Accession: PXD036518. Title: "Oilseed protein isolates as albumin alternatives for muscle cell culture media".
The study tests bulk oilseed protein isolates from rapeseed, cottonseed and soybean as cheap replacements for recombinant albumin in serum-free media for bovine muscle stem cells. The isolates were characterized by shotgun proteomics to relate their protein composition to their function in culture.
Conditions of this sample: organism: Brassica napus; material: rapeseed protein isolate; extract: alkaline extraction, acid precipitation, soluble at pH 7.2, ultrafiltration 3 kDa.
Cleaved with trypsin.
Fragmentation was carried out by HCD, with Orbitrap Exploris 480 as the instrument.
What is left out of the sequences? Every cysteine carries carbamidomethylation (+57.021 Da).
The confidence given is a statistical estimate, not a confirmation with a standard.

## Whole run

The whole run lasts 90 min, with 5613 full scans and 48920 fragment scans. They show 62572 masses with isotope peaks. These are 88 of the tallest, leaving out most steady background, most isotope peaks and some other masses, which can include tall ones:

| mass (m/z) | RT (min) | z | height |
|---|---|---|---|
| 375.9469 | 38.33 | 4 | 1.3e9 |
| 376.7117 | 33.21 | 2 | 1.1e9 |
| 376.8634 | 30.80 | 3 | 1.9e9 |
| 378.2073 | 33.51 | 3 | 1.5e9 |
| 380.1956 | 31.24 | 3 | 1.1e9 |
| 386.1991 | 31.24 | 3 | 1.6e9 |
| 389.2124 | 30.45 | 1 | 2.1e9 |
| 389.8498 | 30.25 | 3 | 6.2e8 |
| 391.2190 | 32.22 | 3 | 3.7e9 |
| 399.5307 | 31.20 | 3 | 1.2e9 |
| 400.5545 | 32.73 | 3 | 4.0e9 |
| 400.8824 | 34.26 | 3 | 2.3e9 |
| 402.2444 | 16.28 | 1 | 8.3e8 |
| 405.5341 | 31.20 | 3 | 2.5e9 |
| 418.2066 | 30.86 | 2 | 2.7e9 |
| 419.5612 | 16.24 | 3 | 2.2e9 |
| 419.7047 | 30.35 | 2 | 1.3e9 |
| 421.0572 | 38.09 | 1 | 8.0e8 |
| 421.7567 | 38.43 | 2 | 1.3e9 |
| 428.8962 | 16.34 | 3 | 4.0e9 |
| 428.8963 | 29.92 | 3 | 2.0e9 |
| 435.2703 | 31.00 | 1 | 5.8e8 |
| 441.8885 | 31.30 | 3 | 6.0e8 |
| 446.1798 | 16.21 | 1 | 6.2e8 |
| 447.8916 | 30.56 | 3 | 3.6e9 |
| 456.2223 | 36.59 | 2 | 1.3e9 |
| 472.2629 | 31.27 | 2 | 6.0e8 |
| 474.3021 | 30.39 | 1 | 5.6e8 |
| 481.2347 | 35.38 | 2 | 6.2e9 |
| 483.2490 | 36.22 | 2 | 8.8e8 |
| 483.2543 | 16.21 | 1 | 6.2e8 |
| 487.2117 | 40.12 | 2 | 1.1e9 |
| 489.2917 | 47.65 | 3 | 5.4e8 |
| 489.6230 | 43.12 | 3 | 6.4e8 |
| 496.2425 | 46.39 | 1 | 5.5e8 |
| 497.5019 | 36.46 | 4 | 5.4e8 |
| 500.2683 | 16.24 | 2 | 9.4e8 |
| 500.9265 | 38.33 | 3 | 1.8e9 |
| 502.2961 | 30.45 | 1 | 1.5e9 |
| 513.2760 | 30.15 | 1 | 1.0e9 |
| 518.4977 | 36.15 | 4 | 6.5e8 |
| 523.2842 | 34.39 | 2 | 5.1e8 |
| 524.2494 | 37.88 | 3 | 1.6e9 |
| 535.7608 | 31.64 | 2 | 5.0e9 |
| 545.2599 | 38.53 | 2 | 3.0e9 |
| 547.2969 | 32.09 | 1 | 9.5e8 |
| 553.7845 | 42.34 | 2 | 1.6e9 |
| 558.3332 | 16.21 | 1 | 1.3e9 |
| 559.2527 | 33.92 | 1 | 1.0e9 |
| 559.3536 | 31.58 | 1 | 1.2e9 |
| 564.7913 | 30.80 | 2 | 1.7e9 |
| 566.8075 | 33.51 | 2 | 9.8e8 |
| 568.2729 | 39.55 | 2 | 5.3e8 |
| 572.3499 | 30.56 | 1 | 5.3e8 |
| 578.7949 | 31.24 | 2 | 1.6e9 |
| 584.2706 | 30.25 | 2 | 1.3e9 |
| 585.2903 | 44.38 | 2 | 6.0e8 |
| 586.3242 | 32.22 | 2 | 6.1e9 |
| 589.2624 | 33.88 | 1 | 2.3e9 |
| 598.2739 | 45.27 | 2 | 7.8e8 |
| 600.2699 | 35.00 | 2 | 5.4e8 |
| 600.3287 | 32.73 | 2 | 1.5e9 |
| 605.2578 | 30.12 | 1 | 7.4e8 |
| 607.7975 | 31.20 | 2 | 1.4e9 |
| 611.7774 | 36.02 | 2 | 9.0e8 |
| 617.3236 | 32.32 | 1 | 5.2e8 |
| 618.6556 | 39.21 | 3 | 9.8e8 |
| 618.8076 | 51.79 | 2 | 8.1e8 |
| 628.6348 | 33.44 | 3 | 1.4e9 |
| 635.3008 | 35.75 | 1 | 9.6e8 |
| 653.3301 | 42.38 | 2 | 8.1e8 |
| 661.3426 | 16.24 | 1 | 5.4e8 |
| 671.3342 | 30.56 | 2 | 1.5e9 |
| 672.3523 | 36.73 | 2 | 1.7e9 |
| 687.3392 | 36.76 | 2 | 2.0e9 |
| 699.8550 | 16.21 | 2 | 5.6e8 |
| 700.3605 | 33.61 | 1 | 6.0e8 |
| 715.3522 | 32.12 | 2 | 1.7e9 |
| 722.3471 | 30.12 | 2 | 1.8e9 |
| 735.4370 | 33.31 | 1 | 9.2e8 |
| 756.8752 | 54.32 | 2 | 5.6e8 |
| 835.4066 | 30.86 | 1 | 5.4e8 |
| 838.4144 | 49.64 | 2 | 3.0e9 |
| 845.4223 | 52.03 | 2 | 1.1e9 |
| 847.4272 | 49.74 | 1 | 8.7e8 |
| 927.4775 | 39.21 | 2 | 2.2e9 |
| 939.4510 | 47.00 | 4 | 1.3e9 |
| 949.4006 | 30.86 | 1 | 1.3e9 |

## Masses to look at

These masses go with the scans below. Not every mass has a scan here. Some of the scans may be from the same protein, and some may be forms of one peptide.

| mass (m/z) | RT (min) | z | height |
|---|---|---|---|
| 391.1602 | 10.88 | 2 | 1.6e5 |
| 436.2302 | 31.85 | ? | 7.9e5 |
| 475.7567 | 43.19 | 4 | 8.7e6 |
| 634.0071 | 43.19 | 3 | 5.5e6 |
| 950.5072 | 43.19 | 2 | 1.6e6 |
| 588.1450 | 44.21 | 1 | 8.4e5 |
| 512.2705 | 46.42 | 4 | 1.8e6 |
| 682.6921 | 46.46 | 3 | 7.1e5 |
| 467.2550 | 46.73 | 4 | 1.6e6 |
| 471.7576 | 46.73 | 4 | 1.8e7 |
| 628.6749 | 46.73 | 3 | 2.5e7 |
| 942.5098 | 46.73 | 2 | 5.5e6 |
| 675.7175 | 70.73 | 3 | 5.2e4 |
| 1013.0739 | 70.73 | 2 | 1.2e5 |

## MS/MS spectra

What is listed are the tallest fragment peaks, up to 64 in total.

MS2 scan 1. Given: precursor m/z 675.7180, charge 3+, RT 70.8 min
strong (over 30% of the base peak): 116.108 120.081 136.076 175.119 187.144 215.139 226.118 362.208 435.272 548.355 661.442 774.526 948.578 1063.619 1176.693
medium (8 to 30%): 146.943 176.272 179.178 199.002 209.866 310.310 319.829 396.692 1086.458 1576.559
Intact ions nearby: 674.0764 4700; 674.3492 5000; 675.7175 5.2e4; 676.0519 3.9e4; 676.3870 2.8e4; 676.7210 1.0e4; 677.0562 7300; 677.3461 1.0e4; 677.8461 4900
ID: TLFVPQYLDSSLLIFIR, probability 0.99
Source protein: BnaC04g15710D protein (BnaC04g15710D, A0A078FTS7)
Labelled peaks:
175.12 y1
435.27 y3
548.36 y4
661.44 y5
774.53 y6
948.58 y8
1063.62 y9
1176.69 y10
215.14 b2
362.21 b3
187.14 a2
226.12 PQ internal
120.08 Imm-F
136.08 Imm-Y

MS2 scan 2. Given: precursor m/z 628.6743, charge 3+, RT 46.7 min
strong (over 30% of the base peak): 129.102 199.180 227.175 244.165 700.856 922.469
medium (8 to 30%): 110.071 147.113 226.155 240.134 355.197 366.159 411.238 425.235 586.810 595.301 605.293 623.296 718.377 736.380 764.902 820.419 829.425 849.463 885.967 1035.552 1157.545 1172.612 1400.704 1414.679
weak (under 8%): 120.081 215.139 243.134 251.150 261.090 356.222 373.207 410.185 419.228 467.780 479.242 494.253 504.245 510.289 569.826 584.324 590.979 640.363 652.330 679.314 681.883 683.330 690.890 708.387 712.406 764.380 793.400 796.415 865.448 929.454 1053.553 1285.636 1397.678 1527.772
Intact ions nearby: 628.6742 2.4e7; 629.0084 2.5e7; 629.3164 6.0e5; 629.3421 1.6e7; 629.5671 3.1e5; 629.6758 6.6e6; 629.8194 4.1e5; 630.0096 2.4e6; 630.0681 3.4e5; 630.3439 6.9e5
ID: IIEKPMHIGFLTMEPK, probability 0.99
Source protein: BnaC04g15710D protein (BnaC04g15710D, A0A078FTS7)
Labelled peaks:
147.11 y1
244.17 y2
373.21 y3
504.25 y4
605.29 y5
718.38 y6
865.45 y7
922.47 y8
1035.55 y9
1172.61 y10
586.81 y10++
652.33 y11++
1400.70 y12
700.86 y12++
764.90 y13++
829.43 y14++
885.97 y15++
590.98 y15+++
227.18 b2
712.41 b6
849.46 b7
425.24 b7++
510.29 b9++
640.36 b11++
690.89 b12++
129.10 y1-H2O
226.16 y2-H2O
355.20 y3-H2O
1285.64 y11-H2O
820.42 y14-H2O++
681.88 b12-H2O++
199.18 a2
215.14 LT internal
243.13 IE internal
251.15 HI internal
261.09 ME internal
366.16 PMH internal
419.23 GFLT internal
479.24 PMHI internal
494.25 KPMH internal
683.33 PMHIGF internal
110.07 Imm-H
120.08 Imm-F

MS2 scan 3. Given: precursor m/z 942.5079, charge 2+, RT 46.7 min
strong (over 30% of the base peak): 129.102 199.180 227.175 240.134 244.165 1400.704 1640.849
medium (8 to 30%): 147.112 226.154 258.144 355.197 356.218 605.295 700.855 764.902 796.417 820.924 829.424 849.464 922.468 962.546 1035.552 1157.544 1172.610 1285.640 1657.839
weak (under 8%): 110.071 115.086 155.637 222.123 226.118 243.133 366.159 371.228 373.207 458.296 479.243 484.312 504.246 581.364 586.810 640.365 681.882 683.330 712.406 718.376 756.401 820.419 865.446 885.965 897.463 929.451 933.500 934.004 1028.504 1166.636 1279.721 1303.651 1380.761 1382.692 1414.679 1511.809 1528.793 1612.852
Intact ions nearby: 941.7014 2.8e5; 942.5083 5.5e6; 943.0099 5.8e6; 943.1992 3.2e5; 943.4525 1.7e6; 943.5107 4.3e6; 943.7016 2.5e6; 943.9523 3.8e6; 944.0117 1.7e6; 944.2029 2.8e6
Same neutral mass as scan 2, in a different charge state and at about the same time. The peaks in common include scan 2's y9, y10, y10++, y12, y12++, y13++, y14++ and y15++.
ID: IIEKPMHIGFLTMEPK, probability 0.99
Source protein: BnaC04g15710D protein (BnaC04g15710D, A0A078FTS7)
Labelled peaks:
147.11 y1
244.17 y2
373.21 y3
504.25 y4
605.30 y5
718.38 y6
865.45 y7
922.47 y8
1035.55 y9
1172.61 y10
586.81 y10++
1303.65 y11
1400.70 y12
700.86 y12++
1528.79 y13
764.90 y13++
1657.84 y14
829.42 y14++
885.97 y15++
227.18 b2
356.22 b3
484.31 b4
581.36 b5
712.41 b6
849.46 b7
962.55 b8
1166.64 b10
1279.72 b11
640.37 b11++
1380.76 b12
1511.81 b13
756.40 b13++
1640.85 b14
820.92 b14++
129.10 y1-H2O
226.15 y2-H2O
355.20 y3-H2O
1285.64 y11-H2O
1382.69 y12-H2O
820.42 y14-H2O++
681.88 b12-H2O++
199.18 a2
1612.85 a14
933.50 prec-H2O++
240.13 EK-H2O internal
243.13 IE internal
258.14 EK internal
366.16 PMH internal
371.23 IEK internal
479.24 PMHI internal
683.33 PMHIGF internal
110.07 Imm-H
934.00 prec-H2O++ isotope

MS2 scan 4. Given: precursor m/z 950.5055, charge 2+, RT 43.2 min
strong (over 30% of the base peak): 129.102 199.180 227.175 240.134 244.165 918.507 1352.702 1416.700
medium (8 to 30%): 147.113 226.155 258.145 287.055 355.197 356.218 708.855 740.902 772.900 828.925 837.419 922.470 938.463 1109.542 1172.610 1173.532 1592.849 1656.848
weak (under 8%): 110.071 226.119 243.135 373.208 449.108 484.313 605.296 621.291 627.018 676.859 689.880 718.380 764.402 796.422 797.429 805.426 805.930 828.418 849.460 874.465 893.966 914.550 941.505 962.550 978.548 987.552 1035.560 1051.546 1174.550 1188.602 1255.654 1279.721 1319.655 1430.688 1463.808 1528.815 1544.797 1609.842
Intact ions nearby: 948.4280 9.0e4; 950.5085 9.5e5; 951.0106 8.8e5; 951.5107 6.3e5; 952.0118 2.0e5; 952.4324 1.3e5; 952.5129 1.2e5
Relative to scan 3, this peptide measures about 16.00 Da heavier. The peaks in common include that scan's b3, b4, b7, b8, b11, y1, y2 and y3. Moved by the same mass, divided by the ion's charge: scan 3's b13++ to 764.40, b14 to 1656.85, b14++ to 828.93, y5 to 621.29, y8 to 938.46.
ID: IIEKPMHIGFLTM(ox)EPK, probability 0.90 or IIEKPM(ox)HIGFLTMEPK, probability 0.05
Too few site-determining ions to place the modification firmly.
Source protein: BnaC04g15710D protein (BnaC04g15710D, A0A078FTS7)
Labelled peaks (best match):
147.11 y1
244.17 y2
373.21 y3
621.29 y5
938.46 y8
1051.55 y9
1188.60 y10
1319.66 y11
1416.70 y12
708.86 y12++
1544.80 y13
772.90 y13++
837.42 y14++
893.97 y15++
227.18 b2
356.22 b3
484.31 b4
849.46 b7
962.55 b8
1279.72 b11
764.40 b13++
1656.85 b14
828.93 b14++
129.10 y1-H2O
226.16 y2-H2O
355.20 y3-H2O
874.47 y8-CH4SO
987.55 y9-CH4SO
1255.65 y11-CH4SO
1352.70 y12-CH4SO
676.86 y12-CH4SO++
740.90 y13-CH4SO++
1609.84 y14-CH4SO
805.43 y14-CH4SO++
828.42 y14-H2O++
1463.81 b13-CH4SO
1592.85 b14-CH4SO
199.18 a2
918.51 prec-CH4SO++
941.51 prec-H2O++
240.13 EK-H2O internal
243.14 IE internal
258.15 EK internal
110.07 Imm-H
805.93 y14-CH4SO++ isotope

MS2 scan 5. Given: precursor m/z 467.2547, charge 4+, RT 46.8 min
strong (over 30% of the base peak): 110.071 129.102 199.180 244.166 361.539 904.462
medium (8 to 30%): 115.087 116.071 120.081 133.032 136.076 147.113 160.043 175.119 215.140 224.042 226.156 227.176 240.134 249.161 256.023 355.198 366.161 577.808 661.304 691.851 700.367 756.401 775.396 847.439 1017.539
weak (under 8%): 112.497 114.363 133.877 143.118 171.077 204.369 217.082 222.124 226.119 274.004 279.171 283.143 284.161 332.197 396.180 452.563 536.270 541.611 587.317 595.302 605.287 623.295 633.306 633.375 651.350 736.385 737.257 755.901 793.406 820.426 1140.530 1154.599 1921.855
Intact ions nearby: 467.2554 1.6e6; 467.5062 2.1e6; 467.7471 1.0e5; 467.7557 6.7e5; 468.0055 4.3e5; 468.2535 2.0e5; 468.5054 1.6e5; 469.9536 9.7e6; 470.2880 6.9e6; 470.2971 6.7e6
ID: IIEKPMHIGFLT(-h2o)MEPK, probability 0.45 or IIEKPMHIGFLTME(-h2o)PK, probability 0.40 or anything else, probability 0.15
Too few site-determining ions to place the modification firmly.
Source protein: BnaC04g15710D protein (BnaC04g15710D, A0A078FTS7)
Labelled peaks (best match):
147.11 y1
244.17 y2
700.37 y6
847.44 y7
904.46 y8
1017.54 y9
1154.60 y10
577.81 y10++
691.85 y12++
755.90 y13++
820.43 y14++
227.18 b2
129.10 y1-H2O
226.16 y2-H2O
355.20 y3-H2O
199.18 a2
366.16 PMH internal
110.07 Imm-H
120.08 Imm-F
756.40 y13++ isotope

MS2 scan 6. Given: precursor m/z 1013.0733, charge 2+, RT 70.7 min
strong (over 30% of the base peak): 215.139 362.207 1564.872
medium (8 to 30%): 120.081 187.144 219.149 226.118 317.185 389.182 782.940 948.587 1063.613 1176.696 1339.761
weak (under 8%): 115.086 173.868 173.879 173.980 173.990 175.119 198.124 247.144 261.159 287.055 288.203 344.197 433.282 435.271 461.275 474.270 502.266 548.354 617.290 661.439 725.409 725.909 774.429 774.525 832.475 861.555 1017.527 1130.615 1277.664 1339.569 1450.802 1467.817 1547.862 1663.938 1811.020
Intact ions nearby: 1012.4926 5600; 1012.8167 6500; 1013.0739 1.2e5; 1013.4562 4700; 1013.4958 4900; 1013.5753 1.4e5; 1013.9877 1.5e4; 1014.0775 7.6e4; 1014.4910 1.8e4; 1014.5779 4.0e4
Same neutral mass as scan 1, in a different charge state and at about the same time. Shared peaks include that scan's y1, y3, y4, y5, y6, y8, y9 and y10.
ID: TLFVPQYLDSSLLIFIR, probability 0.99
Source protein: BnaC04g15710D protein (BnaC04g15710D, A0A078FTS7)
Labelled peaks:
175.12 y1
288.20 y2
435.27 y3
548.35 y4
661.44 y5
774.53 y6
861.56 y7
948.59 y8
1063.61 y9
1176.70 y10
1339.76 y11
1467.82 y12
1564.87 y13
782.94 y13++
1663.94 y14
832.48 y14++
1811.02 y15
215.14 b2
362.21 b3
461.28 b4
1450.80 y12-NH3
725.41 y12-H2O++
774.43 y13-NH3++
344.20 b3-H2O
187.14 a2
433.28 a4
198.12 PQ-CO internal
219.15 FV-CO internal
226.12 PQ internal
247.14 FV internal
261.16 LF internal
389.18 PQY internal
502.27 PQYL internal
617.29 PQYLD internal
120.08 Imm-F
725.91 y12-H2O++ isotope

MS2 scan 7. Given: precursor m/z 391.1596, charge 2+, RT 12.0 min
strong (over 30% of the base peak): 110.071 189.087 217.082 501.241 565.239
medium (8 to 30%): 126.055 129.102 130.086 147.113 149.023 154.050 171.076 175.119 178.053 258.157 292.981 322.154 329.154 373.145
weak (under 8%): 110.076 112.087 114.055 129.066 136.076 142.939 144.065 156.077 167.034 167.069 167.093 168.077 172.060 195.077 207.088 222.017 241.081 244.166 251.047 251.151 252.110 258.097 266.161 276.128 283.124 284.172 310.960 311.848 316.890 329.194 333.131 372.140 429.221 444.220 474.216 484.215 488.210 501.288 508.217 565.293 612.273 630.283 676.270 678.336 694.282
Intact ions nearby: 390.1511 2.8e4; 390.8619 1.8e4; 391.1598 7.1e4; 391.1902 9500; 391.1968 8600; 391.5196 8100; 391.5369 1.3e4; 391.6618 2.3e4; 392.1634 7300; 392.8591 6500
ID: SEGGEM(ox)R, probability 0.80 or anything else, probability 0.20
Source protein: BnaC04g15710D protein (BnaC04g15710D, A0A078FTS7), if the peptide is right
Labelled peaks:
175.12 y1
322.15 y2
508.22 y4
565.24 y5
283.12 y5++
694.28 y6
217.08 b2
258.16 y2-CH4SO
444.22 y4-CH4SO
501.24 y5-CH4SO
630.28 y6-CH4SO
676.27 y6-H2O
189.09 a2
112.09 Imm-R-NH3

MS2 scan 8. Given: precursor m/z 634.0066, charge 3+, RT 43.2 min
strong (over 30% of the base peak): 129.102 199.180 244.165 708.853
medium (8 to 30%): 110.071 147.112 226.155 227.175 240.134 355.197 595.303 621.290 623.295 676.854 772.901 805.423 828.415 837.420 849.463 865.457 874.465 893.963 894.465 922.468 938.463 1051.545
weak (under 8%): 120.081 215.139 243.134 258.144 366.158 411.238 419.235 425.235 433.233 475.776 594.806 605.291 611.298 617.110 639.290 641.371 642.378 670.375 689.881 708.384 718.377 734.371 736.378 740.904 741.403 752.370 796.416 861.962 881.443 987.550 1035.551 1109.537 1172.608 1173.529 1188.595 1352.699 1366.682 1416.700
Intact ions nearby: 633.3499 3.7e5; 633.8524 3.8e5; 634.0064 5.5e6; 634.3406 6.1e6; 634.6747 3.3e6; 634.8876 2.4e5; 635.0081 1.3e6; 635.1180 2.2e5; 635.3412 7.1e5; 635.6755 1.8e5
The same neutral mass as scan 4, at another charge and at about the same time. The peaks in common include scan 4's y8, y9, y10, y12, y12++, y13++, y14++ and y15++.
ID: IIEKPMHIGFLTM(ox)EPK, probability 0.99
Source protein: BnaC04g15710D protein (BnaC04g15710D, A0A078FTS7)
Labelled peaks:
147.11 y1
244.17 y2
621.29 y5
734.37 y6
881.44 y7
938.46 y8
1051.55 y9
1188.60 y10
594.81 y10++
1416.70 y12
708.85 y12++
772.90 y13++
837.42 y14++
893.96 y15++
227.18 b2
849.46 b7
425.24 b7++
129.10 y1-H2O
226.16 y2-H2O
355.20 y3-H2O
670.38 y6-CH4SO
874.47 y8-CH4SO
987.55 y9-CH4SO
1352.70 y12-CH4SO
676.85 y12-CH4SO++
740.90 y13-CH4SO++
805.42 y14-CH4SO++
828.42 y14-H2O++
861.96 y15-CH4SO++
199.18 a2
215.14 LT internal
240.13 EK-H2O internal
243.13 IE internal
258.14 EK internal
366.16 PMH internal
110.07 Imm-H
120.08 Imm-F
595.30 y10++ isotope
741.40 y13-CH4SO++ isotope
894.47 y15++ isotope

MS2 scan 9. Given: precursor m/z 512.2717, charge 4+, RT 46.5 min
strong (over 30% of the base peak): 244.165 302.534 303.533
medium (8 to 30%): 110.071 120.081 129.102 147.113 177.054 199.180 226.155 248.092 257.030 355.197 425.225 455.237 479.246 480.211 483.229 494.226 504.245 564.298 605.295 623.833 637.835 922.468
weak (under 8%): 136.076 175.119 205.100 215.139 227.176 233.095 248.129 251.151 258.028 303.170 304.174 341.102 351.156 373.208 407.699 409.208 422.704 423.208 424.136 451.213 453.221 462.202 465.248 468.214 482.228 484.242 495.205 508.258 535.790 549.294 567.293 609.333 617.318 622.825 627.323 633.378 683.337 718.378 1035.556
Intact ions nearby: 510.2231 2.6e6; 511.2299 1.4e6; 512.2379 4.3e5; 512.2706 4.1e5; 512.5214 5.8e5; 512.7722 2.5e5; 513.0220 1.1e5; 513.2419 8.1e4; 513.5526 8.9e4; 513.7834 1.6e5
Relative to scan 3, this peptide measures about 162.06 Da heavier. Recurring here: that scan's y1, y2, y3, y4, y5, y6, y8 and y9.
ID: IIEK(hex)PMHIGFLTMEPK, probability 0.80 or anything else, probability 0.20
Source protein: BnaC04g15710D protein (BnaC04g15710D, A0A078FTS7), if the peptide is right
Labelled peaks:
147.11 y1
244.17 y2
373.21 y3
504.25 y4
605.30 y5
718.38 y6
922.47 y8
1035.56 y9
227.18 b2
129.10 y1-H2O
226.16 y2-H2O
355.20 y3-H2O
453.22 y8-NH3++
199.18 a2
455.24 HIGF internal
479.25 PMHI internal
683.34 PMHIGF internal
110.07 Imm-H
120.08 Imm-F

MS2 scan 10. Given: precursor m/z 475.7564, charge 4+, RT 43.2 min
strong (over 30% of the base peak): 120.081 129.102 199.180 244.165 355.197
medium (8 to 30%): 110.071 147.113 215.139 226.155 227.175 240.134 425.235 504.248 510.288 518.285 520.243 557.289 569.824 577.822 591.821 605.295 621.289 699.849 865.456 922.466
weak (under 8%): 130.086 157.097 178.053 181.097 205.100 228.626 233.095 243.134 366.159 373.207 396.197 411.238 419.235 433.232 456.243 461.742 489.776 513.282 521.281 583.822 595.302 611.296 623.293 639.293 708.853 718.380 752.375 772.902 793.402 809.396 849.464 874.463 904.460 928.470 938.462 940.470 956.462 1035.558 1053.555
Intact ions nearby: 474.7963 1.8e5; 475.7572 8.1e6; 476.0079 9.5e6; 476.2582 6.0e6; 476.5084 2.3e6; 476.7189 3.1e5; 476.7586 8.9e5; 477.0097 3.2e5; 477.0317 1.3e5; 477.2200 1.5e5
The same neutral mass as scan 4, in a different charge state and at about the same time. A modification may sit on another residue here, which would move the fragments between the two sites. Recurring here: that scan's b2, y1, y2, y3, y12++ and y13++.
ID: IIEKPM(ox)HIGFLTMEPK, probability 0.98
Source protein: BnaC04g15710D protein (BnaC04g15710D, A0A078FTS7)
Labelled peaks:
147.11 y1
244.17 y2
373.21 y3
504.25 y4
605.30 y5
718.38 y6
922.47 y8
461.74 y8++
708.85 y12++
772.90 y13++
227.18 b2
865.46 b7
433.23 b7++
489.78 b8++
1035.56 b9
518.29 b9++
591.82 b10++
129.10 y1-H2O
130.09 y1-NH3
226.16 y2-H2O
355.20 y3-H2O
904.46 y8-H2O
699.85 y12-H2O++
199.18 a2
205.10 TM-CO internal
215.14 LT internal
233.10 TM internal
243.13 IE internal
110.07 Imm-H
120.08 Imm-F

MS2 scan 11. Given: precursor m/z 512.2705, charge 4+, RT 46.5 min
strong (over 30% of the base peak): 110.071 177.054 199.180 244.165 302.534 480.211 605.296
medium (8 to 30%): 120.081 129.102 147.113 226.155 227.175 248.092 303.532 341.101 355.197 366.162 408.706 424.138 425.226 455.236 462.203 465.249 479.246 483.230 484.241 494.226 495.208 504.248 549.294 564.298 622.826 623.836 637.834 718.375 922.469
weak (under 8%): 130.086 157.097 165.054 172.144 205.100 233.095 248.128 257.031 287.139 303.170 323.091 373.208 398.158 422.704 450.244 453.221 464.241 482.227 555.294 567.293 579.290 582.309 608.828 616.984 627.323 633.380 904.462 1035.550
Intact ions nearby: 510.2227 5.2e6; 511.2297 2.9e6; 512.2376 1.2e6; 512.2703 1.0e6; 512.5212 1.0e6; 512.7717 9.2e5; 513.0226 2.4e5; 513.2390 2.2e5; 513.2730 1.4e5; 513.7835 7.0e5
Relative to scan 3, this peptide measures about 162.05 Da heavier. Recurring here: scan 3's y1, y2, y3, y4, y5, y6, y8 and y9.
ID: IIEK(hex)PMHIGFLTMEPK, probability 0.85 or anything else, probability 0.15
Source protein: BnaC04g15710D protein (BnaC04g15710D, A0A078FTS7)
Labelled peaks:
147.11 y1
244.17 y2
373.21 y3
504.25 y4
605.30 y5
718.38 y6
922.47 y8
1035.55 y9
227.18 b2
129.10 y1-H2O
130.09 y1-NH3
226.16 y2-H2O
355.20 y3-H2O
904.46 y8-H2O
453.22 y8-NH3++
582.31 b9-H2O++
199.18 a2
205.10 TM-CO internal
233.10 TM internal
366.16 PMH internal
455.24 HIGF internal
479.25 PMHI internal
110.07 Imm-H
120.08 Imm-F

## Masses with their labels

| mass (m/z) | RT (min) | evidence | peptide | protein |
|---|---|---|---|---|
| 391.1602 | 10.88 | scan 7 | SEGGEM(ox)R (uncertain) | BnaC04g15710D protein (A0A078FTS7), if the peptide is right |
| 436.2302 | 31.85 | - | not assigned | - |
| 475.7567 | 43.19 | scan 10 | IIEKPM(ox)HIGFLTMEPK | BnaC04g15710D protein (A0A078FTS7) |
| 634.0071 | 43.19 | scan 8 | IIEKPMHIGFLTM(ox)EPK | BnaC04g15710D protein (A0A078FTS7) |
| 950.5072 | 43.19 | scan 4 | IIEKPMHIGFLTM(ox)EPK (site uncertain) | BnaC04g15710D protein (A0A078FTS7) |
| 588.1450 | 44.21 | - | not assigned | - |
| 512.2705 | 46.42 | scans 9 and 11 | IIEK(hex)PMHIGFLTMEPK | BnaC04g15710D protein (A0A078FTS7) |
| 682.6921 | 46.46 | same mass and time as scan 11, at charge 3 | IIEK(hex)PMHIGFLTMEPK | BnaC04g15710D protein (A0A078FTS7) |
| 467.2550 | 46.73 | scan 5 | IIEKPMHIGFLT(-h2o)MEPK (site uncertain) | BnaC04g15710D protein (A0A078FTS7) |
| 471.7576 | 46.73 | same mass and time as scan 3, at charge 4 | IIEKPMHIGFLTMEPK | BnaC04g15710D protein (A0A078FTS7) |
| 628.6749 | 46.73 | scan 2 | IIEKPMHIGFLTMEPK | BnaC04g15710D protein (A0A078FTS7) |
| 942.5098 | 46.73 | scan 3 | IIEKPMHIGFLTMEPK | BnaC04g15710D protein (A0A078FTS7) |
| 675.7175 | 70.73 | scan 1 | TLFVPQYLDSSLLIFIR | BnaC04g15710D protein (A0A078FTS7) |
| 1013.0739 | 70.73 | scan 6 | TLFVPQYLDSSLLIFIR | BnaC04g15710D protein (A0A078FTS7) |

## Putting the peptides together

- Scans 1, 2, 3, 4, 5, 6, 8, 10 and 11: 2 peptides of BnaC04g15710D protein (BnaC04g15710D, A0A078FTS7). These scans cover residues 76-108 of its 472 residues. Scans 7 and 9 may belong here too.